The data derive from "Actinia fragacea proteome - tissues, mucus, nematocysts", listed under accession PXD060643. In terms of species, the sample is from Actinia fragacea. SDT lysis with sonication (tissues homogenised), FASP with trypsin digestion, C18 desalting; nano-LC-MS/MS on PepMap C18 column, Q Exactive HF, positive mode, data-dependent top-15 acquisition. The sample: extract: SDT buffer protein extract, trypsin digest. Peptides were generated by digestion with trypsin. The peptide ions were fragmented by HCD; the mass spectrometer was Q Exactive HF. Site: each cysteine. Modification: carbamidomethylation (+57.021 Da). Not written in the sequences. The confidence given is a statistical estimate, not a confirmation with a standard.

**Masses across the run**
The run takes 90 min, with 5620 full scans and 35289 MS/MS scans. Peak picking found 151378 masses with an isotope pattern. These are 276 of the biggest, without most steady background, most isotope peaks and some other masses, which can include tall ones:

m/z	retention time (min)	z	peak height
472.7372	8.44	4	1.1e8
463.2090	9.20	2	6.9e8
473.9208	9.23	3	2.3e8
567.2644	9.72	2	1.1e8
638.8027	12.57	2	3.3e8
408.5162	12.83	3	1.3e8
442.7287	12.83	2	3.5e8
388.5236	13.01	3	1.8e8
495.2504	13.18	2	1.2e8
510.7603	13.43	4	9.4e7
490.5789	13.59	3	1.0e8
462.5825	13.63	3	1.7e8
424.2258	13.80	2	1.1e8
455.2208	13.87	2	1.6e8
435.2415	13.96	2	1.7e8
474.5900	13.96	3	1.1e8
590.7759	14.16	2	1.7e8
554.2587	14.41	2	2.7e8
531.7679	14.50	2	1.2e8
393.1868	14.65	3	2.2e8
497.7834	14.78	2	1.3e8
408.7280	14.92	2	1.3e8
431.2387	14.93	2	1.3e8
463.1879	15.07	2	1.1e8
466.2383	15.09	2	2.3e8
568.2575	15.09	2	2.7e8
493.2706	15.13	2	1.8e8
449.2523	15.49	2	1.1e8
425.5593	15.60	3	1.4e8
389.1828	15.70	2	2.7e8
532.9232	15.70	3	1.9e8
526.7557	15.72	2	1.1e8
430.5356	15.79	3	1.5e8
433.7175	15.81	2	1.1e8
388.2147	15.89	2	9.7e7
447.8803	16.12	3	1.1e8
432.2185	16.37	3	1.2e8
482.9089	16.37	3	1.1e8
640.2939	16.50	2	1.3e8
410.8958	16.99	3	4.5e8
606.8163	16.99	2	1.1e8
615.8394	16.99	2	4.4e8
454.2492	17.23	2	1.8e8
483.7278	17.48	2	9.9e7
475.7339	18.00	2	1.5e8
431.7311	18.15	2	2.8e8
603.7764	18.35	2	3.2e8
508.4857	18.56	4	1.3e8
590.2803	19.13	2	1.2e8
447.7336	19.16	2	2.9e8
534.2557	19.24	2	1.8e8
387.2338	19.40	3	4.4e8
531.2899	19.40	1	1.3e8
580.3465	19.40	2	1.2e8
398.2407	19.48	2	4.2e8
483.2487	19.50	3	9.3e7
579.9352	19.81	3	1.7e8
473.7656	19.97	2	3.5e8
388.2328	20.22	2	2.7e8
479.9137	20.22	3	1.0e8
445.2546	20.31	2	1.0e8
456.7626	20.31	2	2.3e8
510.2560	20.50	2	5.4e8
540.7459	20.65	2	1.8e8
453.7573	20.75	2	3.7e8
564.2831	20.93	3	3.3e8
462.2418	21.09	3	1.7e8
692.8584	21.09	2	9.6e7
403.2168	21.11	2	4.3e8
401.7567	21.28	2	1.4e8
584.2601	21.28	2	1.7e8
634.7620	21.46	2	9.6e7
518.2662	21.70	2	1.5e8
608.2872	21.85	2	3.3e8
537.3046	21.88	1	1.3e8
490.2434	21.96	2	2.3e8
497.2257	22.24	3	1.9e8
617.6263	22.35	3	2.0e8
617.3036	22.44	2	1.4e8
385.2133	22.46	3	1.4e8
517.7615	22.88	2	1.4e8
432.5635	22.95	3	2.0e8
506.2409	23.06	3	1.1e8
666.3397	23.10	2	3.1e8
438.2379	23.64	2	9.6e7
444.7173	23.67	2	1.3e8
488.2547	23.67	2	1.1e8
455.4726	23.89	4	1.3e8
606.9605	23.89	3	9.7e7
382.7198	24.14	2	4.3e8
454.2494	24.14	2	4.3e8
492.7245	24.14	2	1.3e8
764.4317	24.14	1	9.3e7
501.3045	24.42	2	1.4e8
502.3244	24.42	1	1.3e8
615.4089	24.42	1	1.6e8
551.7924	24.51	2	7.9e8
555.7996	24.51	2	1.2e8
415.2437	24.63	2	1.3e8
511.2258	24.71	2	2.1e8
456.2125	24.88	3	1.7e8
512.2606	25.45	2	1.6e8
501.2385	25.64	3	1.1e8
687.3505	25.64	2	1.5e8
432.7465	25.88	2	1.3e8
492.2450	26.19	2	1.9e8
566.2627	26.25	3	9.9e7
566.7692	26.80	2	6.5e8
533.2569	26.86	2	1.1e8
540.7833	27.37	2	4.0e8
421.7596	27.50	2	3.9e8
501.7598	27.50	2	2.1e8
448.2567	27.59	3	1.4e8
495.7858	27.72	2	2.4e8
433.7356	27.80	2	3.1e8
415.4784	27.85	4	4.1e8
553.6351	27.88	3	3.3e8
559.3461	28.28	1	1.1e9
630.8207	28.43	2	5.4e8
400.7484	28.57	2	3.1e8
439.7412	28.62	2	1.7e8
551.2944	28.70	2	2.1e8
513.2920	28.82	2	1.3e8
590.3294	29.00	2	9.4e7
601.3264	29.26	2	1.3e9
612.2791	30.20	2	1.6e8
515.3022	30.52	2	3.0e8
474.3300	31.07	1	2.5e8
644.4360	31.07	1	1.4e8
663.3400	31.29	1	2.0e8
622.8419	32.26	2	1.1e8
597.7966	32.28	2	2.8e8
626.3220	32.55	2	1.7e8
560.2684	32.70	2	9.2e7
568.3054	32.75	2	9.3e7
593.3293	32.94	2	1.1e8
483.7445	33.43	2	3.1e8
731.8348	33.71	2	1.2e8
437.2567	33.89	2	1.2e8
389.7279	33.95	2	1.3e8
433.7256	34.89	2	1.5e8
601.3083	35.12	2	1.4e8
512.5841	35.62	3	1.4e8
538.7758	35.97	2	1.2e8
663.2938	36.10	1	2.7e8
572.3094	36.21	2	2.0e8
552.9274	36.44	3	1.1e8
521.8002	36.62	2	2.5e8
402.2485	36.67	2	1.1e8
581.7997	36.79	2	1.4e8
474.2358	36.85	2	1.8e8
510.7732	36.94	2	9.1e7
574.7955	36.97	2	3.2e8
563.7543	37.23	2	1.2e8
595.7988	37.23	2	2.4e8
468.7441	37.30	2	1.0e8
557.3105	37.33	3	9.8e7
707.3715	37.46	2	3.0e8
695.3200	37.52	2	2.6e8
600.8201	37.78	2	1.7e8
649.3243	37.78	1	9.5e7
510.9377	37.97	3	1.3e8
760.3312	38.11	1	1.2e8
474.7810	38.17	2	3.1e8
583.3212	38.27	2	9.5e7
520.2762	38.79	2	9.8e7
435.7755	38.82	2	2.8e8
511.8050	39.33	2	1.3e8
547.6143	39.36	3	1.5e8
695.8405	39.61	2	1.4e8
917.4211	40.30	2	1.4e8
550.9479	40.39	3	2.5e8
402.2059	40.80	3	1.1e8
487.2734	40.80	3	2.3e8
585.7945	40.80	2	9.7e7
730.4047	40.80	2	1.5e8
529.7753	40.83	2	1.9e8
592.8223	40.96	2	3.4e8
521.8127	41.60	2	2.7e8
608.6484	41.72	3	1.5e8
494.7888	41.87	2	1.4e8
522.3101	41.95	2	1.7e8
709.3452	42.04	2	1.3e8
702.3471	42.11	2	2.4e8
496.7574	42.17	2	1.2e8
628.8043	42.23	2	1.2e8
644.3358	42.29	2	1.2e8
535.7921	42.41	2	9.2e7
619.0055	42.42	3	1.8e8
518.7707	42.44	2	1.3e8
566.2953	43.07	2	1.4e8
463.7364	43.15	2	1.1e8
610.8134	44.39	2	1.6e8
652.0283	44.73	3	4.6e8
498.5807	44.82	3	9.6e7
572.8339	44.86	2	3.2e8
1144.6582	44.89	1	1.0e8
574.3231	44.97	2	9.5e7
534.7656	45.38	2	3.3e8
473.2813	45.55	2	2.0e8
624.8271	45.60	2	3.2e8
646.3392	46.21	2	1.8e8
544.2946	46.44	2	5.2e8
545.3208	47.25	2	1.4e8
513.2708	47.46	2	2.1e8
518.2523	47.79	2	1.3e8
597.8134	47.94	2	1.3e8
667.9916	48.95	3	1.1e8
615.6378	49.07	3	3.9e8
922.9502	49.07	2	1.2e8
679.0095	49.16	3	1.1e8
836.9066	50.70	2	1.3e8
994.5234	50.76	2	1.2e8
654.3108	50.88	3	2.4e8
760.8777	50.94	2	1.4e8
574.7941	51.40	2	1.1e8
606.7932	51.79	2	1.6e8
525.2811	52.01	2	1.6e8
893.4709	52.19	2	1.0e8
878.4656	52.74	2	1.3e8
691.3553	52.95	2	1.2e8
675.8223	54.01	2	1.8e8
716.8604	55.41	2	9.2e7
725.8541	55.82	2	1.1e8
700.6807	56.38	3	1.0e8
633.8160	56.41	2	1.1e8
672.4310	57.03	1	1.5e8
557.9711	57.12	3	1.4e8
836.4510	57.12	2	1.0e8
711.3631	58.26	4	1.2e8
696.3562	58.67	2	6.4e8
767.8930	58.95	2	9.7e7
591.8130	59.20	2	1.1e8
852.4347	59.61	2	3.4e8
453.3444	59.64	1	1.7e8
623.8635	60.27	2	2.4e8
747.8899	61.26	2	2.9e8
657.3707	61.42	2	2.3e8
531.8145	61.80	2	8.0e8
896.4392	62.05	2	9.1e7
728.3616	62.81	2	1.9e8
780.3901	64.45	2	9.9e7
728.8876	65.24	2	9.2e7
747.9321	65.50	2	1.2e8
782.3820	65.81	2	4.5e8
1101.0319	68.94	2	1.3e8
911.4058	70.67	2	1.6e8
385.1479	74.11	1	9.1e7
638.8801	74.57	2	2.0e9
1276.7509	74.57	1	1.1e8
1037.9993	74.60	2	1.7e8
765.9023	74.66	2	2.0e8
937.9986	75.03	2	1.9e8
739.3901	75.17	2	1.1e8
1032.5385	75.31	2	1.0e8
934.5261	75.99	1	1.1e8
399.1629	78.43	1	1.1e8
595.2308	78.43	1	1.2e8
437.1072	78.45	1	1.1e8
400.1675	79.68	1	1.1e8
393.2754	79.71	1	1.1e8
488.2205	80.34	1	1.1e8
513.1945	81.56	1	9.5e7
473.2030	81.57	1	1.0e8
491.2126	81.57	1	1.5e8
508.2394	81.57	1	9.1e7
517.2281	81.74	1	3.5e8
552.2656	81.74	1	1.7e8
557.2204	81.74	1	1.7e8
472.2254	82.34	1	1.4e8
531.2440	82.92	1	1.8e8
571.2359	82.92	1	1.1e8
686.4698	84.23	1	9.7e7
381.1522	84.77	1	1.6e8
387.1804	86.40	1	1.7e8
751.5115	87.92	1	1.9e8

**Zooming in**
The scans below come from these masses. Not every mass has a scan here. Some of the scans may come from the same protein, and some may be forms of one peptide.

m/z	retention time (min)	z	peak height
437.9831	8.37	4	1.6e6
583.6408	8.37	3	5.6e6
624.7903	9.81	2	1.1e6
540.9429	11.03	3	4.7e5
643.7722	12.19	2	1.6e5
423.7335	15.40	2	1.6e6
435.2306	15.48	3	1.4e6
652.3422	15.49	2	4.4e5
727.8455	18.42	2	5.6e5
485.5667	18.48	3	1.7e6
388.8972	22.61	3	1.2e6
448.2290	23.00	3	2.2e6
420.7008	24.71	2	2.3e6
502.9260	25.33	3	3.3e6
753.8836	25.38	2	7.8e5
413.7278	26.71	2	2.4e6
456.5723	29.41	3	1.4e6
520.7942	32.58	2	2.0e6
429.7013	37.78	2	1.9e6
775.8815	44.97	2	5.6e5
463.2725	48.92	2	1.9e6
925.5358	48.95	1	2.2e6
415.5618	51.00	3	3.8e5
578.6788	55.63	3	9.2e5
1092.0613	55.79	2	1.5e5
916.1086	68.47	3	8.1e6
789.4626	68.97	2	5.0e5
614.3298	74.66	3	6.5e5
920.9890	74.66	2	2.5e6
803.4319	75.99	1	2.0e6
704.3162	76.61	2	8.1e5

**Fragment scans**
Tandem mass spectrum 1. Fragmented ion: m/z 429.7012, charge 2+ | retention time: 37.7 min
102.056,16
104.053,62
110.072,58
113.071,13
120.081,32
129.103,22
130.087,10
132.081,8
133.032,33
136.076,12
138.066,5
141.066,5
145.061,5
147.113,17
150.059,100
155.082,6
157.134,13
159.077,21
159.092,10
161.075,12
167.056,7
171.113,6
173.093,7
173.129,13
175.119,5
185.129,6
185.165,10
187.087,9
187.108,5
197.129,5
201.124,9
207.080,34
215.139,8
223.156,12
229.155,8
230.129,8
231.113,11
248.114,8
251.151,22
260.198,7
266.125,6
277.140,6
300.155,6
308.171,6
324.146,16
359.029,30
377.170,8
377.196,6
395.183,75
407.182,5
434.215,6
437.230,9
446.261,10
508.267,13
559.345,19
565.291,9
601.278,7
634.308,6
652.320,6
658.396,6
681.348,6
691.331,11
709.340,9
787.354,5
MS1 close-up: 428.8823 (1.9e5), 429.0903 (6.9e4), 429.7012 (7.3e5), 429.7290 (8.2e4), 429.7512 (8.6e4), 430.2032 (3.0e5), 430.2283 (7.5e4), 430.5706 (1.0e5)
Fragment matches: 150.059 y(1) +M, 207.080 y(2) +G, 601.278 y(6), 787.354 y(7) +W, 395.183 b(3) +AWH, 508.267 b(4) +L, 565.291 b(5) +G, 652.320 b(6) +S, 709.340 b(7) +G, 377.170 b(3)-18, 634.308 b(6)-18, 691.331 b(7)-18, 230.129 a(2), 681.348 a(7), 145.061 internal GS, 171.113 internal LG, 223.156 internal HL-28, 251.151 internal HL, 308.171 internal HLG, 324.146 internal WH, 437.230 internal WHL, 104.053 imm(M), 110.072 imm(H), 159.092 imm(W)
Assignment: AWHLGSGM 0.99
Protein: Sodium/calcium exchanger NCL1-like isoform X1 (LOC116296137, A0A6P8I4W2, Actinia tenebrosa)

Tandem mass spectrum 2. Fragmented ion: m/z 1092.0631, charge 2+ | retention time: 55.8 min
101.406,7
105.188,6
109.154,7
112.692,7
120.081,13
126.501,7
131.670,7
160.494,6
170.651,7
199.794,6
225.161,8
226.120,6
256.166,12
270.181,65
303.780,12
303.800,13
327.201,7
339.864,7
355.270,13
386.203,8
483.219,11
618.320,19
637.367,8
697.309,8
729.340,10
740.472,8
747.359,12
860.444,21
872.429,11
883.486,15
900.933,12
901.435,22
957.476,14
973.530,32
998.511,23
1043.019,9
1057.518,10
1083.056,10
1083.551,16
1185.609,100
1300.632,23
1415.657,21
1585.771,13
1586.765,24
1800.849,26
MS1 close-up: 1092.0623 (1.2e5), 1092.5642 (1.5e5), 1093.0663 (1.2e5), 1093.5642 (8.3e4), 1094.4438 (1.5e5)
Fragment matches: 618.320 y(5), 747.359 y(6) +E, 860.444 y(7) +L, 973.530 y(8) +I, 1185.609 y(10) +PD, 1300.632 y(11) +D, 1415.657 y(12) +D, 1585.771 y(14) +GI, 872.429 y(16)^2+ +GT, 1800.849 y(17) +G, 900.933 y(17)^2+, 957.476 y(18)^2+ +I, 270.181 b(3) +VGI, 883.486 b(10), 998.511 b(11) +D, 637.367 b(8)-18, 1083.056 precursor-18^2+, 1083.551 precursor-17^2+, 901.435 y(17)^2+ isotope, 1586.765 y(14) isotope
Assignment: VGIIGGTGIDDPDILEGRQ(deam)EK 0.90
Protein: S-methyl-5'-thioadenosine phosphorylase (LOC116299159, A0A6P8I522, Actinia tenebrosa)

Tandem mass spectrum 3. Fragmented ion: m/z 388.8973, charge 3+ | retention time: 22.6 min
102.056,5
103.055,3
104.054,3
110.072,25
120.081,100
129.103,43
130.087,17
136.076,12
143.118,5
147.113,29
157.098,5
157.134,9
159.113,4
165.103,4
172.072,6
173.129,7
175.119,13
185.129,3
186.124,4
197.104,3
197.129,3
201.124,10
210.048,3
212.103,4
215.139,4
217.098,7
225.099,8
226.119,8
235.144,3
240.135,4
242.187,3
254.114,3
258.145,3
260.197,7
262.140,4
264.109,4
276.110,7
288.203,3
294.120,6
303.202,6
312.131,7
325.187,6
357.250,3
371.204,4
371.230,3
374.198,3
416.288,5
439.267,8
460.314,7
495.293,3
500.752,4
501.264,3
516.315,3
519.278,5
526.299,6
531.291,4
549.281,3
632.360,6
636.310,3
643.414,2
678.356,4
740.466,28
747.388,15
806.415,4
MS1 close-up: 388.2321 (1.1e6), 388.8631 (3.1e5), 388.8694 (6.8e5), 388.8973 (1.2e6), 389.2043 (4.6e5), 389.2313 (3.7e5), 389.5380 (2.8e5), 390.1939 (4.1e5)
Fragment matches: 147.113 y(1) +K, 303.202 y(3) +GV, 416.288 y(4) +I, 643.414 y(6) +NI, 740.466 y(7) +P, 439.267 y(8)^2+ +H, 526.299 y(10)^2+ +SS, 201.124 b(2) +LS, 636.310 b(6), 129.103 y(1)-18, 130.087 y(1)-17, 173.129 a(2), 294.120 internal SSH-18, 312.131 internal SSH, 325.187 internal PNI, 495.293 internal PNIIG, 110.072 imm(H)
Assignment: LSSHPNIIGVK 0.99
Protein: 4-hydroxy-2-oxoglutarate aldolase, mitochondrial (LOC116307006, A0A6P8J0M2, Actinia tenebrosa)

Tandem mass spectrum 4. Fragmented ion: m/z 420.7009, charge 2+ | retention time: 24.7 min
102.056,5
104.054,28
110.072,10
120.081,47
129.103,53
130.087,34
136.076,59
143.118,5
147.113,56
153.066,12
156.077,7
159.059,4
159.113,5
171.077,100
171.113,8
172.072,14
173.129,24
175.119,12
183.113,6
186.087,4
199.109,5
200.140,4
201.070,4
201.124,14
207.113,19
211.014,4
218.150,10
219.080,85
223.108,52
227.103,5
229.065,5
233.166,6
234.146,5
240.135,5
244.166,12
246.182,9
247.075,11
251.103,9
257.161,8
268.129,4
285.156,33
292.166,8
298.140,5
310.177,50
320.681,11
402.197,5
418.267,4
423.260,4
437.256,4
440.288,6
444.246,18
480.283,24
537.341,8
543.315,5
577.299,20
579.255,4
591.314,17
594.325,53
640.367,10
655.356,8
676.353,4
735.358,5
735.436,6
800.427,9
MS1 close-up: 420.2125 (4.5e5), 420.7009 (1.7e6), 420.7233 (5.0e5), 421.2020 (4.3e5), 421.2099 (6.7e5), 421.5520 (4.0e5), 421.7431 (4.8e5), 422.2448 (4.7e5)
Fragment matches: 147.113 y(1) +K, 310.177 y(2) +Y, 480.283 y(4) +VA, 594.325 y(5) +N, 247.075 b(2) +DM, 129.103 y(1)-18, 130.087 y(1)-17, 292.166 y(2)-18, 577.299 y(5)-17, 229.065 b(2)-18, 219.080 a(2), 285.156 internal NVA, 104.054 imm(M), 136.076 imm(Y)
Assignment: DMNVAYK 0.50
Protein: Uncharacterized protein LOC116300184 (LOC116300184, A0A6P8IE39, Actinia tenebrosa), if the peptide is right

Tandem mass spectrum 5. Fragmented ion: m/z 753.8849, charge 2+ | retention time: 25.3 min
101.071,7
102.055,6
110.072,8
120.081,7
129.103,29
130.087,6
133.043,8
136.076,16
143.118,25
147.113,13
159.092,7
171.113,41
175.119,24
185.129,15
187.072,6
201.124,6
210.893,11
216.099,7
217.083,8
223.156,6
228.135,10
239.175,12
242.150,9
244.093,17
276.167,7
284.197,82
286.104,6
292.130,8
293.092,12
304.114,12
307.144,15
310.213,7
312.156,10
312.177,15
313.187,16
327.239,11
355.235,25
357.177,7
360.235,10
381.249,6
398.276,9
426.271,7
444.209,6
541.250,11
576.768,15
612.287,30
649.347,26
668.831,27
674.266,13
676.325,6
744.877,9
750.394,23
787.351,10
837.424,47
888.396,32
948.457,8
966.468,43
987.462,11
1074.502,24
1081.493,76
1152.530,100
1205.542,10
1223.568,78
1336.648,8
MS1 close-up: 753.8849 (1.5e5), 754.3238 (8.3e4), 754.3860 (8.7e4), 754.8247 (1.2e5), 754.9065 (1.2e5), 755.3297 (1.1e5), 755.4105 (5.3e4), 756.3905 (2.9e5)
Fragment matches: 175.119 y(1) +R, 360.235 y(3) +GK, 649.347 y(6) +GTM, 750.394 y(7) +T, 837.424 y(8) +S, 966.468 y(9) +E, 1081.493 y(10) +D, 541.250 y(10)^2+, 1152.530 y(11) +A, 576.768 y(11)^2+, 1223.568 y(12) +A, 612.287 y(12)^2+, 1336.648 y(13) +L, 668.831 y(13)^2+, 171.113 b(2) +GL, 284.197 b(3) +L, 355.235 b(4) +A, 426.271 b(5) +A, 948.457 y(9)-18, 143.118 a(2), 327.239 a(4), 398.276 a(5), 744.877 precursor-18^2+, 185.129 internal LA, 187.072 internal AD, 217.083 internal ES, 102.055 imm(E)
Assignment: GLLAADESTGTMGKR 0.99
Protein: Fructose-bisphosphate aldolase (LOC116288771, A0A6P8H7K2, Actinia tenebrosa)

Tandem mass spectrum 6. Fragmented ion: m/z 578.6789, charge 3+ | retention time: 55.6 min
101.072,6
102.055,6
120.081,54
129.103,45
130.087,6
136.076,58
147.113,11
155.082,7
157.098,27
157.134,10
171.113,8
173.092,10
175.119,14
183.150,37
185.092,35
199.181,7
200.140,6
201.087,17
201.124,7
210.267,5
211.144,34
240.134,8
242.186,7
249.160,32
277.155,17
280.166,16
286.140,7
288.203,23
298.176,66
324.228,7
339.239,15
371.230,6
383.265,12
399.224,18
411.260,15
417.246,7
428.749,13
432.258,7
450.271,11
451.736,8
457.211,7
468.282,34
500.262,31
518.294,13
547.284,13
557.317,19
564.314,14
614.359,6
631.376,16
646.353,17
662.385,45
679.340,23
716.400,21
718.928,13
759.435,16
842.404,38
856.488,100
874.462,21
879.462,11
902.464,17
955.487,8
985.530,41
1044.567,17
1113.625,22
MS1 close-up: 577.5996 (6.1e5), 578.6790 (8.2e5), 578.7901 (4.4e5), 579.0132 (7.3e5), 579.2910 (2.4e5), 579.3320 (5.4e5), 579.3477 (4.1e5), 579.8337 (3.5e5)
Fragment matches: 175.119 y(1) +R, 288.203 y(2) +L, 417.246 y(3) +E, 518.294 y(4) +T, 631.376 y(5) +L, 759.435 y(6) +Q, 856.488 y(7) +P, 428.749 y(7)^2+, 985.530 y(8) +E, 1113.625 y(9) +K, 557.317 y(9)^2+, 662.385 y(11)^2+ +PL, 718.928 y(12)^2+ +L, 185.092 b(2) +SP, 298.176 b(3) +L, 411.260 b(4) +L, 280.166 b(3)-18, 157.098 a(2), 383.265 a(4), 324.228 internal PLL, 339.239 internal PLK, 371.230 internal LKE, 468.282 internal PLKE, 101.072 imm(Q), 102.055 imm(E)
Assignment: SPLLPLKEPQLTELR 0.99
Protein: 4-hydroxy-2-oxoglutarate aldolase, mitochondrial (LOC116307006, A0A6P8J0M2, Actinia tenebrosa)

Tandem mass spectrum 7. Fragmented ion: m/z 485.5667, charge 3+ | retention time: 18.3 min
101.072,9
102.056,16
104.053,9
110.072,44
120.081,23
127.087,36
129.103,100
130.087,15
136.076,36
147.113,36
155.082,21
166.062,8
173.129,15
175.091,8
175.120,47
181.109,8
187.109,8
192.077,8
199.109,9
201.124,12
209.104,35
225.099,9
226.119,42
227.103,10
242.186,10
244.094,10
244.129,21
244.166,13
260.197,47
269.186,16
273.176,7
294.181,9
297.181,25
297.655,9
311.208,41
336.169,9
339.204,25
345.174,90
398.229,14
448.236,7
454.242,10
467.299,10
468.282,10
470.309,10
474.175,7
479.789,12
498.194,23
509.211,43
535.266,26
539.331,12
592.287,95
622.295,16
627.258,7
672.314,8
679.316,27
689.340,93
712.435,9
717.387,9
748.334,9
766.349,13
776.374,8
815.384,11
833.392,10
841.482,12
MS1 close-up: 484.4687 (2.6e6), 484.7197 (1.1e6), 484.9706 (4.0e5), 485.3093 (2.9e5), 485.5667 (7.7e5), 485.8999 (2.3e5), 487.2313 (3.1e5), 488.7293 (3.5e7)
Fragment matches: 175.120 y(1) +R, 448.236 y(3) +CL, 535.266 y(4) +S, 592.287 y(5) +G, 689.340 y(6) +P, 345.174 y(6)^2+, 776.374 y(7) +S, 833.392 y(8) +G, 209.104 b(2) +AH, 509.211 b(5) +GQD, 622.295 b(6) +L, 679.316 b(7) +G, 766.349 b(8) +S, 672.314 y(6)-17, 336.169 y(6)-18^2+, 815.384 y(8)-18, 748.334 b(8)-18, 181.109 a(2), 127.087 internal PG-28, 155.082 internal PG, 244.094 internal QD, 101.072 imm(Q), 110.072 imm(H)
Assignment: AHGQDLGSPGSCLR 0.99
Protein: Collagen alpha-2(IV) chain-like (LOC116303472, A0A6P8IPT2, Actinia tenebrosa)

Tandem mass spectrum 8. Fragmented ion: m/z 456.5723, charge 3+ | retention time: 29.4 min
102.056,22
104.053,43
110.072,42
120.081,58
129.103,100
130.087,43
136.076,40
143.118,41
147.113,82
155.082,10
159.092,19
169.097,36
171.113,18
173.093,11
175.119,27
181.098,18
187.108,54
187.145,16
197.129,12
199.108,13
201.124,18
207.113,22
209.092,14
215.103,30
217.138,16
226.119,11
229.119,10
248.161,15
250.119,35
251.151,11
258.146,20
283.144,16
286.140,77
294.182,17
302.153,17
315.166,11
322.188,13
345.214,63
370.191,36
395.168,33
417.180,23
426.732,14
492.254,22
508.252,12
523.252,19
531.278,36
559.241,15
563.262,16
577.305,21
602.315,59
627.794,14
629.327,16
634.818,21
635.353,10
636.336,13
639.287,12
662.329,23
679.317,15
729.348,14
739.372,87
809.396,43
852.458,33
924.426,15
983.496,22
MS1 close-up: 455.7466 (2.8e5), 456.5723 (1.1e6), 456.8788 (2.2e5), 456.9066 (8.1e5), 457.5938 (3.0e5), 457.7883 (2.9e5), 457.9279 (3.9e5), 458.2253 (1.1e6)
Fragment matches: 147.113 y(1) +K, 248.161 y(2) +T, 345.214 y(3) +P, 531.278 y(5) +GE, 602.315 y(6) +A, 739.372 y(7) +H, 370.191 y(7)^2+, 852.458 y(8) +I, 426.732 y(8)^2+, 983.496 y(9) +M, 492.254 y(9)^2+, 577.305 y(11)^2+ +GL, 634.818 y(12)^2+ +D, 215.103 b(2) +VD, 629.327 b(6), 129.103 y(1)-18, 130.087 y(1)-17, 229.119 y(4)-17^2+, 187.108 a(2), 143.118 internal GL-28, 171.113 internal GL, 181.098 internal PT-18, 199.108 internal PT, 251.151 internal IH, 286.140 internal DGL, 302.153 internal GLM, 322.188 internal IHA, 395.168 internal HAGE, 417.180 internal DGLM, 102.056 imm(E), 104.053 imm(M), 110.072 imm(H)
Assignment: VDGLMIHAGEPTK 0.99
Protein: 40S ribosomal protein S3 (LOC116301252, A0A6P8IHX1, Actinia tenebrosa)

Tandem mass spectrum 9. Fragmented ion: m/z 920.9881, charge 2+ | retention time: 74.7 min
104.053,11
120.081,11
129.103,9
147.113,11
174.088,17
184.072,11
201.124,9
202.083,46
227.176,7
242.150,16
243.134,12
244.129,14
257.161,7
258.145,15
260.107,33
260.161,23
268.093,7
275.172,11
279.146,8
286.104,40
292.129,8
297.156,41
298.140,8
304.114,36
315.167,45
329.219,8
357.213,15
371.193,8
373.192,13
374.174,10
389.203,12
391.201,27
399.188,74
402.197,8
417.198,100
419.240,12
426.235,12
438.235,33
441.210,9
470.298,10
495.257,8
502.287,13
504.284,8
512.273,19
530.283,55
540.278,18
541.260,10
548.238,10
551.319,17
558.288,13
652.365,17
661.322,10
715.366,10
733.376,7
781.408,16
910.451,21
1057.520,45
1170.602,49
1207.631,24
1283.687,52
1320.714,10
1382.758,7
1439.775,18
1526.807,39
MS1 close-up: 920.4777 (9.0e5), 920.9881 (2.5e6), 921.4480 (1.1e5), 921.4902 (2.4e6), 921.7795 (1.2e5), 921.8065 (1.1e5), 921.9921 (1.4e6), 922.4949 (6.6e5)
Fragment matches: 147.113 y(1) +K, 275.172 y(2) +Q, 438.235 y(3) +Y, 551.319 y(4) +L, 652.365 y(5) +T, 781.408 y(6) +E, 910.451 y(7) +E, 1057.520 y(8) +F, 1170.602 y(9) +L, 1283.687 y(10) +I, 1382.758 y(11) +V, 1439.775 y(12) +G, 1526.807 y(13) +S, 202.083 b(2) +NS, 315.167 b(3) +I, 402.197 b(4) +S, 558.288 b(6) +GV, 129.103 y(1)-18, 257.161 y(2)-18, 258.145 y(2)-17, 184.072 b(2)-18, 297.156 b(3)-18, 298.140 b(3)-17, 441.210 b(5)-18, 540.278 b(6)-18, 541.260 b(6)-17, 174.088 a(2), 201.124 internal SI, 227.176 internal IL, 244.129 internal SGV, 292.129 internal YQ, 357.213 internal ISGV, 120.081 imm(F)
Assignment: NSISGVILFEETLYQK 0.99
Protein: Fructose-bisphosphate aldolase (LOC116288771, A0A6P8H7K2, Actinia tenebrosa)

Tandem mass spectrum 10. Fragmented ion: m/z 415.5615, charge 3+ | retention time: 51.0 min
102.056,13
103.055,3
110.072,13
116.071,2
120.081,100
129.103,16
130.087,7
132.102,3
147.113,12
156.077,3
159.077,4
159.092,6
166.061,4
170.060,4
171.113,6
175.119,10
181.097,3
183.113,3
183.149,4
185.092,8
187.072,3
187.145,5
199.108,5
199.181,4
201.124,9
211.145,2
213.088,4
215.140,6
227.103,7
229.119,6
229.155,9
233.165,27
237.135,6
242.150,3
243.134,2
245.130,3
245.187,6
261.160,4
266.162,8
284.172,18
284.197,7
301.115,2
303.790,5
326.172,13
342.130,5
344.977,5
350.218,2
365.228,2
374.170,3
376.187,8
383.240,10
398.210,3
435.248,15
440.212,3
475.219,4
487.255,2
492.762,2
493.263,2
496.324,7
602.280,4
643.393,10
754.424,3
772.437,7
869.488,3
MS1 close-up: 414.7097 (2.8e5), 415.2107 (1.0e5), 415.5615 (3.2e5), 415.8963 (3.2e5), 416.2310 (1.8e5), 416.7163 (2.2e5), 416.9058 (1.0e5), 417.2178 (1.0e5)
Fragment matches: 147.113 y(1) +K, 284.172 y(2) +H, 383.240 y(3) +V, 496.324 y(4) +L, 643.393 y(5) +F, 772.437 y(6) +E, 869.488 y(7) +P, 435.248 y(7)^2+, 492.762 y(8)^2+ +D, 261.160 b(2) +FI, 376.187 b(3) +D, 602.280 b(5) +PE, 129.103 y(1)-18, 130.087 y(1)-17, 266.162 y(2)-18, 365.228 y(3)-18, 754.424 y(6)-18, 233.165 a(2), 185.092 internal DP-28, 199.108 internal PE-28, 201.124 internal ID-28, 213.088 internal DP, 227.103 internal PE, 229.119 internal ID, 237.135 internal VH, 326.172 internal IDP, 342.130 internal DPE, 350.218 internal LVH, 374.170 internal PEF, 487.255 internal PEFL, 102.056 imm(E), 110.072 imm(H), 120.081 imm(F), 493.263 y(8)^2+ isotope
Assignment: FIDPEFLVHK 0.99
Protein: Glutamate carboxypeptidase 2 (LOC116299245, A0A6P8IDT3, Actinia tenebrosa)

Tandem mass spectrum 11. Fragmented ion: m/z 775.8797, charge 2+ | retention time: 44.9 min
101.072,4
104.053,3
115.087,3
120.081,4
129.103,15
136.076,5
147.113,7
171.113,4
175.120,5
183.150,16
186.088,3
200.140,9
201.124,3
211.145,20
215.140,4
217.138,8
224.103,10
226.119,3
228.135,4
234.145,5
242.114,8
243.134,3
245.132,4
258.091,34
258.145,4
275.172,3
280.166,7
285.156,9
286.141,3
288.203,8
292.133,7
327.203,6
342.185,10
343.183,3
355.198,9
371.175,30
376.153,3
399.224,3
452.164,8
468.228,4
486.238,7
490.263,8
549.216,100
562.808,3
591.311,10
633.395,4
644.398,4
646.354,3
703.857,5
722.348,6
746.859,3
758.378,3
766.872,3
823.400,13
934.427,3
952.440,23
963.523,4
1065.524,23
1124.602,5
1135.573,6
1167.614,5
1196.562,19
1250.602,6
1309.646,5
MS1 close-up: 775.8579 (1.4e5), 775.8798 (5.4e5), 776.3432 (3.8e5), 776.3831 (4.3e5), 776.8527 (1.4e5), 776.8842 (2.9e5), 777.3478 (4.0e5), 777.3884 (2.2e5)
Fragment matches: 147.113 y(1) +K, 275.172 y(2) +Q, 490.263 y(4) +SQ, 591.311 y(5) +T, 722.348 y(6) +M, 823.400 y(7) +T, 952.440 y(8) +E, 1065.524 y(9) +I, 1196.562 y(10) +M, 1309.646 y(11) +L, 703.857 y(12)^2+ +P, 242.114 b(3) +GSP, 355.198 b(4) +L, 486.238 b(5) +M, 129.103 y(1)-18, 258.145 y(2)-17, 934.427 y(8)-18, 224.103 b(3)-18, 468.228 b(5)-18, 327.203 a(4), 766.872 precursor-18^2+, 342.185 internal PLM, 101.072 imm(Q), 104.053 imm(M)
Assignment: GSPLMIETMTSQQK 0.99
Protein: Glutamate carboxypeptidase 2 (LOC116299245, A0A6P8IDT3, Actinia tenebrosa)

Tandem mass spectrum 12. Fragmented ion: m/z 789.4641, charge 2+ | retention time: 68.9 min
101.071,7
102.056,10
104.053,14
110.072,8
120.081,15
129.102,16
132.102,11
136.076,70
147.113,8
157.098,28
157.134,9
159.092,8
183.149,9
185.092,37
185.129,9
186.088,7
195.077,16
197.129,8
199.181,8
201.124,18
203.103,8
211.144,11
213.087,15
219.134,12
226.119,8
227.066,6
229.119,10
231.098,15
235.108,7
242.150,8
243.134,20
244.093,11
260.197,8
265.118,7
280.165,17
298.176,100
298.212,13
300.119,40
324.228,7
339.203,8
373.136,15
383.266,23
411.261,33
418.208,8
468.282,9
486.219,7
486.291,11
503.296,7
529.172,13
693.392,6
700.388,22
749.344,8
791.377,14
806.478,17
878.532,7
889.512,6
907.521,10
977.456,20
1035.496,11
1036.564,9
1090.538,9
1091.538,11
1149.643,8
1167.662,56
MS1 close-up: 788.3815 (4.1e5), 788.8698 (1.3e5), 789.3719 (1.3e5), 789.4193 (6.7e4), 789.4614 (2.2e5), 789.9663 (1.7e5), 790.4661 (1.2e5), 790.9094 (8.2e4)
Compared with scan 6, this peptide measures about 156.10 Da lighter. Shared peaks include scan 6's b(2), b(3) and b(4). Moved by the same mass: that scan's y(2) to 132.102 (y(1) here), y(7) to 700.388 (y(6) here).
Fragment matches: 132.102 y(1) +L, 700.388 y(6), 1167.662 y(10), 185.092 b(2) +SP, 298.176 b(3) +L, 411.261 b(4) +L, 878.532 b(8), 243.134 y(2)-18, 1149.643 y(10)-18, 280.165 b(3)-18, 157.098 a(2), 383.266 a(4), 324.228 internal PLL, 339.203 internal PQL, 468.282 internal PLKE, 693.392 internal PLKEPQ, 101.071 imm(Q), 102.056 imm(E)
Assignment: SPLLPLKEPQLTEL 0.70
Protein: 4-hydroxy-2-oxoglutarate aldolase, mitochondrial (LOC116307006, A0A6P8J0M2, Actinia tenebrosa), if the peptide is right

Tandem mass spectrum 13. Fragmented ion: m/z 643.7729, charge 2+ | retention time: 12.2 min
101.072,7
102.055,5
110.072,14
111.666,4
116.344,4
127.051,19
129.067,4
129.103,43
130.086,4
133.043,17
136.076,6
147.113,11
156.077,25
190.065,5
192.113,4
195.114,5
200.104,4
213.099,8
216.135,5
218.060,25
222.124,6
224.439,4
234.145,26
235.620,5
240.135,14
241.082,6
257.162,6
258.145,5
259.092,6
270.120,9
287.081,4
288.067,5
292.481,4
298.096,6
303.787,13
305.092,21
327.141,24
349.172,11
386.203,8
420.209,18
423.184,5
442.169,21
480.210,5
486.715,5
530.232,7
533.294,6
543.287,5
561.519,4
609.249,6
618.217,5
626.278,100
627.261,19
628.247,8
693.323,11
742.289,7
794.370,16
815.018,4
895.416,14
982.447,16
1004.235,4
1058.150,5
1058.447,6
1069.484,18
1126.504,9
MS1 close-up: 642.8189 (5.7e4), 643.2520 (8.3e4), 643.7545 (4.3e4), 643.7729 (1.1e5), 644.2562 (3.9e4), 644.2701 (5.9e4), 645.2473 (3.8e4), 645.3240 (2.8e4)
Fragment matches: 147.113 y(1) +K, 234.145 y(2) +S, 349.172 y(3) +D, 420.209 y(4) +A, 533.294 y(5) +I, 693.323 y(6) +C, 794.370 y(7) +T, 895.416 y(8) +T, 982.447 y(9) +S, 1069.484 y(10) +S, 1126.504 y(11) +G, 218.060 b(2) +CG, 305.092 b(3) +S, 129.103 y(1)-18, 130.086 y(1)-17, 216.135 y(2)-18, 287.081 b(3)-18, 133.043 a(1), 190.065 a(2)
Assignment: CGSSTTCIADSK 0.99
Protein: Low-density lipoprotein receptor-related protein 4-like (LOC116291728, A0A6P8HQ78, Actinia tenebrosa)

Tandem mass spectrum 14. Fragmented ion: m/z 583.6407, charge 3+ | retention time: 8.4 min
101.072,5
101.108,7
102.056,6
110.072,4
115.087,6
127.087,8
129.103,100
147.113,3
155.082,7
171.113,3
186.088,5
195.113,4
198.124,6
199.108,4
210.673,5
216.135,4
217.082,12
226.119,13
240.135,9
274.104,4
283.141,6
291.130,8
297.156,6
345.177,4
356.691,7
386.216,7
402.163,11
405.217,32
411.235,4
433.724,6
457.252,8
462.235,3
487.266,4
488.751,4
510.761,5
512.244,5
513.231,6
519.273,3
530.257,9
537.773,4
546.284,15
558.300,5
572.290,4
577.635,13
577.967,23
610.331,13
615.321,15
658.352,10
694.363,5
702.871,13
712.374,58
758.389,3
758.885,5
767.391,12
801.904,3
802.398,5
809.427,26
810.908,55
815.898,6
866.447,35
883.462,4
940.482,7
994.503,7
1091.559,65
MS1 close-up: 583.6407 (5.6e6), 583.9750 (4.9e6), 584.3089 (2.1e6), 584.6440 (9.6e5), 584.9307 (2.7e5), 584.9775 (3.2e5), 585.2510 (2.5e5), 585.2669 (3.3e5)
Fragment matches: 386.216 y(4), 457.252 y(5) +A, 558.300 y(6) +T, 615.321 y(7) +G, 712.374 y(8) +P, 356.691 y(8)^2+, 809.427 y(9) +P, 405.217 y(9)^2+, 866.447 y(10) +G, 433.724 y(10)^2+, 994.503 y(11) +Q, 1091.559 y(12) +P, 546.284 y(12)^2+, 610.331 y(13)^2+ +K, 702.871 y(15)^2+ +GQ, 767.391 y(16)^2+ +E, 810.908 y(17)^2+ +S, 216.135 b(2) +KS, 345.177 b(3) +E, 530.257 b(5) +GQ, 658.352 b(6) +K, 883.462 b(8) +PQ, 940.482 b(9) +G, 519.273 b(10)^2+ +P, 694.363 y(8)-18, 488.751 y(11)-18^2+, 537.773 y(12)-17^2+, 758.389 y(16)-18^2+, 758.885 y(16)-17^2+, 801.904 y(17)-18^2+, 802.398 y(17)-17^2+, 198.124 b(2)-18, 199.108 b(2)-17, 512.244 b(5)-18, 513.231 b(5)-17, 462.235 b(9)-17^2+, 510.761 b(10)-17^2+, 101.108 a(1), 577.635 precursor-18^3+, 577.967 precursor-17^3+, 127.087 internal GP-28, 155.082 internal GP, 186.088 internal GQ, 195.113 internal PP, 217.082 internal SE, 226.119 internal PQ, 274.104 internal SEG, 283.141 internal PQG, 402.163 internal SEGQ, 411.235 internal GQKP, 101.072 imm(Q), 102.056 imm(E)
Assignment: KSEGQKPQGPPGTAGGPR 0.99
Protein: 40S ribosomal protein S26 (LOC116295635, A0A6P8HSM3, Actinia tenebrosa)

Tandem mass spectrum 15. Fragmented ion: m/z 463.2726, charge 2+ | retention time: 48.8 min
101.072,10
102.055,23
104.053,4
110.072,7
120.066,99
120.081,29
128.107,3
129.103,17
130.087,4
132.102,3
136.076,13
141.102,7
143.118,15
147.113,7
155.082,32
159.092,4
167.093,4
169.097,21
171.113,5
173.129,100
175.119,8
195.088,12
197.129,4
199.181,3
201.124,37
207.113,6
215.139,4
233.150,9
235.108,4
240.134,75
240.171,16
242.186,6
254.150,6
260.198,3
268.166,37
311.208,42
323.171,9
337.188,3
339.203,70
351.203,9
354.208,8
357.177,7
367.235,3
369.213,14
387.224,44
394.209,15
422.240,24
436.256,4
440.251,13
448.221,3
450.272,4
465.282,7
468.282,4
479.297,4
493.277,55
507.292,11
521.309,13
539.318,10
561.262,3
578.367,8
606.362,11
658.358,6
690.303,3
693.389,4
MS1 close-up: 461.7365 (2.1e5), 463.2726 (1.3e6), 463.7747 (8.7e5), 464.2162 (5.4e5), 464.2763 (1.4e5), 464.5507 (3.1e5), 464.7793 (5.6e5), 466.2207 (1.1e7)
Fragment matches: 120.066 y(1) +T, 233.150 y(2) +I, 387.224 y(4) +PG, 201.124 b(2) +TV, 369.213 b(4) +PA, 440.251 b(5) +A, 539.318 b(6) +V, 693.389 b(8) +PG, 102.055 y(1)-18, 215.139 y(2)-18, 468.282 y(5)-18, 351.203 b(4)-18, 422.240 b(5)-18, 521.309 b(6)-18, 173.129 a(2), 240.134 internal PAA, 254.150 internal VPG, 268.166 internal VPA, 339.203 internal VPAA, 367.235 internal VPGI, 436.256 internal PAAVP, 493.277 internal PAAVPG
Assignment: TVPAAVPGIT 0.99
Protein: Fructose-bisphosphate aldolase (LOC116288771, A0A6P8H7K2, Actinia tenebrosa)

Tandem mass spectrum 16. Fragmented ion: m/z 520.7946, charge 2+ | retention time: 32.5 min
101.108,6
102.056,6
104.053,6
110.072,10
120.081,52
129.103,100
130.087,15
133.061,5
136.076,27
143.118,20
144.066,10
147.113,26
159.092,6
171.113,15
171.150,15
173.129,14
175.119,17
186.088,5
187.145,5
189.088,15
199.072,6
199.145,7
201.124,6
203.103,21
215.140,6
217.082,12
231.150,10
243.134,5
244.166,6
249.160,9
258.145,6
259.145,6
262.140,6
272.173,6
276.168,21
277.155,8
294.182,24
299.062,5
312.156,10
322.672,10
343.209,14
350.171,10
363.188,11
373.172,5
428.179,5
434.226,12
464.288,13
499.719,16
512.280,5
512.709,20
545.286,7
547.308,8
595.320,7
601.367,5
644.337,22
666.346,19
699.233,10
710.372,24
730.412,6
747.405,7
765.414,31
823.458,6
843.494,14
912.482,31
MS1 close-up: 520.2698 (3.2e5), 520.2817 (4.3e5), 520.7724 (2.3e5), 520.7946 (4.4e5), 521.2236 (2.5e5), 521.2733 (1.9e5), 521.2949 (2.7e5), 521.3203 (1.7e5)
Fragment matches: 147.113 y(1) +K, 294.182 y(2) +F, 464.288 y(4) +GL, 666.346 y(6) +SD, 765.414 y(7) +V, 912.482 y(8) +F, 276.168 b(2) +KF, 747.405 b(7), 129.103 y(1)-18, 130.087 y(1)-17, 277.155 y(2)-17, 259.145 b(2)-17, 101.108 a(1), 512.280 precursor-17^2+, 373.172 internal SDGL, 120.081 imm(F)
Assignment: KFVSDGLFK 0.99
Protein: 40S ribosomal protein S3 (LOC116301252, A0A6P8IHX1, Actinia tenebrosa)

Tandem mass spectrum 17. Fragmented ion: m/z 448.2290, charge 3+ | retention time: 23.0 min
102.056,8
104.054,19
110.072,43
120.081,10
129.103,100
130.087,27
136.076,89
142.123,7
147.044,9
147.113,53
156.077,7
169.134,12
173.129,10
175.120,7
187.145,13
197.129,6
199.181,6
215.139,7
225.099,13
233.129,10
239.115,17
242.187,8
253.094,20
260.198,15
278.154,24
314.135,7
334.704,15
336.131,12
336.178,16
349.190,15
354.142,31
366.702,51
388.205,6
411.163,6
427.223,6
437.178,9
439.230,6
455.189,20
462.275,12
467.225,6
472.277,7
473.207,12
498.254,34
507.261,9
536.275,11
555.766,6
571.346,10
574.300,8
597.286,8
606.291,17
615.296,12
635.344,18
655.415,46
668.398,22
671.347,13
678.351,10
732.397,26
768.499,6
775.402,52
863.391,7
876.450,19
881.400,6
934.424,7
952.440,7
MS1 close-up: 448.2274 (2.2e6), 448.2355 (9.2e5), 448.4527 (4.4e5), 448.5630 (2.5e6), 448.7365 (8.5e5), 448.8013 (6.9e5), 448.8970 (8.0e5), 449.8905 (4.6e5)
Fragment matches: 147.113 y(1) +K, 278.154 y(2) +M, 349.190 y(3) +A, 462.275 y(4) +L, 678.351 y(6) +SE, 775.402 y(7) +P, 388.205 y(7)^2+, 876.450 y(8) +T, 507.261 y(9)^2+ +H, 615.296 y(11)^2+ +TD, 215.139 b(2) +IT, 467.225 b(4) +DH, 881.400 b(8), 129.103 y(1)-18, 130.087 y(1)-17, 498.254 y(9)-18^2+, 555.766 y(10)-18^2+, 606.291 y(11)-18^2+, 197.129 b(2)-18, 863.391 b(8)-18, 187.145 a(2), 439.230 a(4), 314.135 internal PSE, 336.131 internal TDH-18, 354.142 internal TDH, 427.223 internal PSEL, 455.189 internal TDHT, 102.056 imm(E), 104.054 imm(M), 110.072 imm(H)
Assignment: ITDHTPSELAMK 0.99
Protein: Fructose-bisphosphate aldolase (LOC116288771, A0A6P8H7K2, Actinia tenebrosa)

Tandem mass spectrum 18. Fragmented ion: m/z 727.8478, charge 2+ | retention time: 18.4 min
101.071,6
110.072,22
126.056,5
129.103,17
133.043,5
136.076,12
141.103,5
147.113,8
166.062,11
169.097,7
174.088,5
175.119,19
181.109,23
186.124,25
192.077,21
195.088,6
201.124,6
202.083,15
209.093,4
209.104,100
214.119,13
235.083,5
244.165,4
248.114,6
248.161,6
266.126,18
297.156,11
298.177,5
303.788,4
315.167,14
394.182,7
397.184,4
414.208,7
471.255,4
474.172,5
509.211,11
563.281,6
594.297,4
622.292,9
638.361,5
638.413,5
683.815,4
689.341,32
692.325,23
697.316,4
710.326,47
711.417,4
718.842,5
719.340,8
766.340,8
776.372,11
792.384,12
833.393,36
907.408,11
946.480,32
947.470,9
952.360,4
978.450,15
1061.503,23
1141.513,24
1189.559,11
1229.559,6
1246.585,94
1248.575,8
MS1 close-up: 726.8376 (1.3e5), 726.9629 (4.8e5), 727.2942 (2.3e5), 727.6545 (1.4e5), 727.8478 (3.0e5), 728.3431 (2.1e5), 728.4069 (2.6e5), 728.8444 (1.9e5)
Same neutral mass as scan 7, in a different charge state and at about the same time. Shared peaks include that scan's b(2), b(5), b(6), b(8), y(1), y(6), y(7) and y(8).
Fragment matches: 175.119 y(1) +R, 689.341 y(6), 776.372 y(7) +S, 833.393 y(8) +G, 946.480 y(9) +L, 1061.503 y(10) +D, 1189.559 y(11) +Q, 1246.585 y(12) +G, 692.325 y(13)^2+ +H, 209.104 b(2) +AH, 266.126 b(3) +G, 394.182 b(4) +Q, 509.211 b(5) +D, 622.292 b(6) +L, 766.340 b(8) +GS, 1229.559 y(12)-17, 683.815 y(13)-17^2+, 248.114 b(3)-18, 181.109 a(2), 594.297 a(6), 718.842 precursor-18^2+, 719.340 precursor-17^2+, 195.088 internal HG, 101.071 imm(Q), 110.072 imm(H), 133.043 imm(C(cam))
Assignment: AHGQDLGSPGSCLR 0.99
Protein: Collagen alpha-2(IV) chain-like (LOC116303472, A0A6P8IPT2, Actinia tenebrosa)

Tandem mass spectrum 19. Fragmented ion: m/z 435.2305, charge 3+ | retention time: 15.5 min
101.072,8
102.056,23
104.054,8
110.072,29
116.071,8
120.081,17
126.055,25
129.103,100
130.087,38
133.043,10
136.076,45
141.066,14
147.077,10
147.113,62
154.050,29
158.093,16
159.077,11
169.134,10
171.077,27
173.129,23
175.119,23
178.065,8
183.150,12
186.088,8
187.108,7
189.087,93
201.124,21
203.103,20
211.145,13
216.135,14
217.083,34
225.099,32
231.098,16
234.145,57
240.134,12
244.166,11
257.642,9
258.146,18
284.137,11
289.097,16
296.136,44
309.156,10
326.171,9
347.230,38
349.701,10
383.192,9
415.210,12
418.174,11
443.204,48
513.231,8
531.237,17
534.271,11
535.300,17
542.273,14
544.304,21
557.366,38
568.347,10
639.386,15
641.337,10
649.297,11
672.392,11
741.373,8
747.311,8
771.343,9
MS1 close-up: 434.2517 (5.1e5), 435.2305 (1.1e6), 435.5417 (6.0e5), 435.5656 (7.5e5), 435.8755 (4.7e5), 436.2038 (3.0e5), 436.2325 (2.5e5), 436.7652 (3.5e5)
Fragment matches: 147.113 y(1) +K, 234.145 y(2) +S, 347.230 y(3) +L, 557.366 y(5) +PI, 672.392 y(6) +D, 544.304 y(10)^2+, 217.083 b(2) +SE, 747.311 b(7), 129.103 y(1)-18, 130.087 y(1)-17, 216.135 y(2)-18, 535.300 y(10)-18^2+, 189.087 a(2), 326.171 internal DPI, 102.056 imm(E)
Assignment: SEGTEKDPILSK 0.99
Protein: Sodium/calcium exchanger NCL1-like isoform X1 (LOC116296137, A0A6P8I4W2, Actinia tenebrosa)

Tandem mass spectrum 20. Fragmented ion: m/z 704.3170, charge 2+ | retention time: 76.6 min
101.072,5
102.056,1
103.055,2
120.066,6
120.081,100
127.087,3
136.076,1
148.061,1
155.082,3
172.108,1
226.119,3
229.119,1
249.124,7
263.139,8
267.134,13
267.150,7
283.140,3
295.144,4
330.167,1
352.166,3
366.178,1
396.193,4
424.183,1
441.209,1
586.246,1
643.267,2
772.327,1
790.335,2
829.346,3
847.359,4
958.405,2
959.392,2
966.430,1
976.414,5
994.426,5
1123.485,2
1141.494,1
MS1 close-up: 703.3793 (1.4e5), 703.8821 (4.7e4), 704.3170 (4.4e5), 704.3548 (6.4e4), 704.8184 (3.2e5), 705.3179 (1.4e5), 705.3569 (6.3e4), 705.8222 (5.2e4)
Fragment matches: 120.066 y(1) +T, 267.134 y(2) +F, 155.082 b(2) +GP, 283.140 b(3) +Q, 441.209 b(5) +GT, 643.267 b(7) +SD, 790.335 b(8) +F, 847.359 b(9) +G, 994.426 b(10) +F, 1141.494 b(11) +F, 102.056 y(1)-18, 249.124 y(2)-18, 396.193 y(3)-18, 424.183 b(5)-17, 772.327 b(8)-18, 829.346 b(9)-18, 976.414 b(10)-18, 1123.485 b(11)-18, 127.087 a(2), 966.430 a(10), 226.119 internal PQ, 267.150 internal FF-28, 295.144 internal FF, 352.166 internal FGF, 586.246 internal PQGTSD, 101.072 imm(Q), 120.081 imm(F)
Assignment: GPQGTSDFGFFFT 0.99
Protein: Collagen alpha-2(IV) chain-like (LOC116303472, A0A6P8IPT2, Actinia tenebrosa)

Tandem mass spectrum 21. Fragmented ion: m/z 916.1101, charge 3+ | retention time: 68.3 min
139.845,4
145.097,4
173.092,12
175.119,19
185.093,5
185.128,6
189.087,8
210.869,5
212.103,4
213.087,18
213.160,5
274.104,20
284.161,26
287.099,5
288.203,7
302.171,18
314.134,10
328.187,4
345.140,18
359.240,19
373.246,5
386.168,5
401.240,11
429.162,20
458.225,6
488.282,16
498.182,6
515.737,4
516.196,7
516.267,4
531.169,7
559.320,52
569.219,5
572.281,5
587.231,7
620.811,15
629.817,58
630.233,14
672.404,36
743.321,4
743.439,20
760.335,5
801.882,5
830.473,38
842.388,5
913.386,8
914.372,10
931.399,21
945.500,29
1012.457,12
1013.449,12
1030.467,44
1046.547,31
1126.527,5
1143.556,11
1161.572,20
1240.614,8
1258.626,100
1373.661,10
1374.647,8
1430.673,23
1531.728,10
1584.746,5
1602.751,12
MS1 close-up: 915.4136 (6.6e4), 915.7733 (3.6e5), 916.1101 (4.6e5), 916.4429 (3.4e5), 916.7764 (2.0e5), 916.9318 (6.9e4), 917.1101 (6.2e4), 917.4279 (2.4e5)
Fragment matches: -
Assignment: unidentified

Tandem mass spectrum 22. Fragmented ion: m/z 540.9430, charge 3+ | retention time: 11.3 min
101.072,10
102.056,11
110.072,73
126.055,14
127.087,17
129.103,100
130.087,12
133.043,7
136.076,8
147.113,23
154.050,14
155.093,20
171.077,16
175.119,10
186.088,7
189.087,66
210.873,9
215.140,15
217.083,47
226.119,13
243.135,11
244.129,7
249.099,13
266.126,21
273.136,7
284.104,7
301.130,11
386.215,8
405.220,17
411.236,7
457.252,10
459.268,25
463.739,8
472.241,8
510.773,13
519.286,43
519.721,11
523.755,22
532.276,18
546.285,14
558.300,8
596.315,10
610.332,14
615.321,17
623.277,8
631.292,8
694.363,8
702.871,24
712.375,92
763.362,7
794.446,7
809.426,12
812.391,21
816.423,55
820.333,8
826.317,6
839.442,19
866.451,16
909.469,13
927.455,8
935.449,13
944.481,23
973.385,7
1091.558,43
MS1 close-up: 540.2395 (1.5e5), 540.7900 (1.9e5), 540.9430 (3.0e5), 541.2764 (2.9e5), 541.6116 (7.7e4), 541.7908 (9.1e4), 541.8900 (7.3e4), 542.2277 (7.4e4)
Against scan 14, the neutral mass is about 128.09 Da lighter. The peaks in common include that scan's y(8), y(9), y(9)^2+, y(10), y(12), y(12)^2+, y(13)^2+ and y(15)^2+. Shifted by that mass: that scan's b(3) to 217.083 (b(2) here), b(9) to 812.391 (b(8) here).
Fragment matches: 175.119 y(1) +R, 386.215 y(4) +GGP, 457.252 y(5) +A, 558.300 y(6) +T, 615.321 y(7) +G, 712.375 y(8) +P, 809.426 y(9) +P, 405.220 y(9)^2+, 866.451 y(10) +G, 1091.558 y(12) +PQ, 546.285 y(12)^2+, 610.332 y(13)^2+ +K, 702.871 y(15)^2+ +GQ, 217.083 b(2) +SE, 812.391 b(8), 694.363 y(8)-18, 523.755 b(11)-17^2+, 189.087 a(2), 186.088 internal AGG, 411.236 internal GQKP, 101.072 imm(Q), 102.056 imm(E)
Assignment: SEGQKPQGPPGTAGGPR 0.99
Protein: 40S ribosomal protein S26 (LOC116295635, A0A6P8HSM3, Actinia tenebrosa)

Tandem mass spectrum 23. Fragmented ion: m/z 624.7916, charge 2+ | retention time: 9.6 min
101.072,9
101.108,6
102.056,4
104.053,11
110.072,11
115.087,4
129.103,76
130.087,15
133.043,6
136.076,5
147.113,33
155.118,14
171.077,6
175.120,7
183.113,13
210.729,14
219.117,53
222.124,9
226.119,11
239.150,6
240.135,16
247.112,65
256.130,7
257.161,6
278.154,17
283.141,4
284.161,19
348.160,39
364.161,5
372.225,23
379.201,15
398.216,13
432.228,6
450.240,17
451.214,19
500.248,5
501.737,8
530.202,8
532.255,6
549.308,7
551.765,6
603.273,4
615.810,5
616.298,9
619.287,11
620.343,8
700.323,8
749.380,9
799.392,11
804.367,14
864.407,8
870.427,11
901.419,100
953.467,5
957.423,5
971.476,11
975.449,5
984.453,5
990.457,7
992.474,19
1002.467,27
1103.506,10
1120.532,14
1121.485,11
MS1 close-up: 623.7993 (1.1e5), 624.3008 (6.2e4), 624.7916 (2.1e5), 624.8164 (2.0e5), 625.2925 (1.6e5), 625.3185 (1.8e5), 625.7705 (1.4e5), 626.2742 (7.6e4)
Fragment matches: 147.113 y(1) +K, 372.225 y(3) +PQ, 532.255 y(4) +C, 619.287 y(5) +S, 804.367 y(7) +GQ, 901.419 y(8) +P, 451.214 y(8)^2+, 1002.467 y(9) +T, 501.737 y(9)^2+, 247.112 b(2) +M(ox)V, 348.160 b(3) +T, 129.103 y(1)-18, 130.087 y(1)-17, 257.161 y(2)-18, 984.453 y(9)-18, 183.113 b(2)-64, 284.161 b(3)-64, 219.117 a(2), 226.119 internal PQ, 256.130 internal TPG, 283.141 internal PGQ, 530.202 internal PGQSC, 101.072 imm(Q), 101.108 imm(K), 104.053 imm(M), 133.043 imm(C(cam))
Assignment: M(ox)VTPGQSCPQK 0.99
Protein: Fructose-bisphosphate aldolase (LOC116288771, A0A6P8H7K2, Actinia tenebrosa)

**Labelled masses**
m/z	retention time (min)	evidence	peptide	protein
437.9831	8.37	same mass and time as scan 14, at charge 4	KSEGQKPQGPPGTAGGPR	40S ribosomal protein S26 (A0A6P8HSM3)
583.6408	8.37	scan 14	KSEGQKPQGPPGTAGGPR	40S ribosomal protein S26 (A0A6P8HSM3)
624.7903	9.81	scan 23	M(ox)VTPGQSCPQK	Fructose-bisphosphate aldolase (A0A6P8H7K2)
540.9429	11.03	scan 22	SEGQKPQGPPGTAGGPR	40S ribosomal protein S26 (A0A6P8HSM3)
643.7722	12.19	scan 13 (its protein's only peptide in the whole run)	CGSSTTCIADSK	Low-density lipoprotein receptor-related protein 4-like (A0A6P8HQ78) (rests on one peptide)
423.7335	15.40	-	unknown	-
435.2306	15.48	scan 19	SEGTEKDPILSK	Sodium/calcium exchanger NCL1-like isoform X1 (A0A6P8I4W2)
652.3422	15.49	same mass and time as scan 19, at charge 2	SEGTEKDPILSK	Sodium/calcium exchanger NCL1-like isoform X1 (A0A6P8I4W2)
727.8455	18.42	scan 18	AHGQDLGSPGSCLR	Collagen alpha-2(IV) chain-like (A0A6P8IPT2)
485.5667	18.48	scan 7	AHGQDLGSPGSCLR	Collagen alpha-2(IV) chain-like (A0A6P8IPT2)
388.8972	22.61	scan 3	LSSHPNIIGVK	4-hydroxy-2-oxoglutarate aldolase, mitochondrial (A0A6P8J0M2)
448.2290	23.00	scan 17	ITDHTPSELAMK	Fructose-bisphosphate aldolase (A0A6P8H7K2)
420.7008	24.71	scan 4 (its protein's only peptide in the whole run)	DMNVAYK (only a guess)	Uncharacterized protein LOC116300184 (A0A6P8IE39), if the peptide is right (rests on one peptide)
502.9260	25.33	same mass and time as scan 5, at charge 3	GLLAADESTGTMGKR	Fructose-bisphosphate aldolase (A0A6P8H7K2)
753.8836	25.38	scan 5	GLLAADESTGTMGKR	Fructose-bisphosphate aldolase (A0A6P8H7K2)
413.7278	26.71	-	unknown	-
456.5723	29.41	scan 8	VDGLMIHAGEPTK	40S ribosomal protein S3 (A0A6P8IHX1)
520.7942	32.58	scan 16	KFVSDGLFK	40S ribosomal protein S3 (A0A6P8IHX1)
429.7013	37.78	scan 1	AWHLGSGM	Sodium/calcium exchanger NCL1-like isoform X1 (A0A6P8I4W2)
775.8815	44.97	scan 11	GSPLMIETMTSQQK	Glutamate carboxypeptidase 2 (A0A6P8IDT3)
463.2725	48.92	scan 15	TVPAAVPGIT	Fructose-bisphosphate aldolase (A0A6P8H7K2)
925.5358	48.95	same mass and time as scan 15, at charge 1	TVPAAVPGIT	Fructose-bisphosphate aldolase (A0A6P8H7K2)
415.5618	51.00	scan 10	FIDPEFLVHK	Glutamate carboxypeptidase 2 (A0A6P8IDT3)
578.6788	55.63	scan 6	SPLLPLKEPQLTELR	4-hydroxy-2-oxoglutarate aldolase, mitochondrial (A0A6P8J0M2)
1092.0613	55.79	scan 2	VGIIGGTGIDDPDILEGRQ(deam)EK	S-methyl-5'-thioadenosine phosphorylase (A0A6P8I522)
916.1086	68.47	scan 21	unknown	-
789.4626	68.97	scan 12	SPLLPLKEPQLTEL (uncertain)	4-hydroxy-2-oxoglutarate aldolase, mitochondrial (A0A6P8J0M2), if the peptide is right
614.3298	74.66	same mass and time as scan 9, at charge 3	NSISGVILFEETLYQK	Fructose-bisphosphate aldolase (A0A6P8H7K2)
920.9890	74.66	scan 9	NSISGVILFEETLYQK	Fructose-bisphosphate aldolase (A0A6P8H7K2)
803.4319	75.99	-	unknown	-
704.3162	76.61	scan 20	GPQGTSDFGFFFT	Collagen alpha-2(IV) chain-like (A0A6P8IPT2)

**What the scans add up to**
- Scans 1 and 19: 2 peptides of Sodium/calcium exchanger NCL1-like isoform X1 (LOC116296137, A0A6P8I4W2, Actinia tenebrosa). These scans cover residues 315-322 and 326-337 of its 537 residues.
- Scans 3 and 6: 2 peptides of 4-hydroxy-2-oxoglutarate aldolase, mitochondrial (LOC116307006, A0A6P8J0M2, Actinia tenebrosa). These scans cover residues 217-227 and 335-349 of its 359 residues. Scan 12 may belong here too.
- Scans 5, 9, 15, 17 and 23: 5 peptides of Fructose-bisphosphate aldolase (LOC116288771, A0A6P8H7K2, Actinia tenebrosa). These scans cover residues 26-40, 69-84, 151-162, 230-240 and 257-266 of its 359 residues.
- Scans 7, 18 and 20: 2 peptides of Collagen alpha-2(IV) chain-like (LOC116303472, A0A6P8IPT2, Actinia tenebrosa). These scans cover residues 1430-1442 and 1475-1488 of its 1674 residues.
- Scans 8 and 16: 2 peptides of 40S ribosomal protein S3 (LOC116301252, A0A6P8IHX1, Actinia tenebrosa). These scans cover residues 10-18 and 153-165 of its 236 residues.
- Scans 10 and 11: 2 peptides of Glutamate carboxypeptidase 2 (LOC116299245, A0A6P8IDT3, Actinia tenebrosa). These scans cover residues 474-487 and 572-581 of its 752 residues.
- Scans 14 and 22: 2 peptides of 40S ribosomal protein S26 (LOC116295635, A0A6P8HSM3, Actinia tenebrosa). These scans cover residues 104-121 of its 123 residues.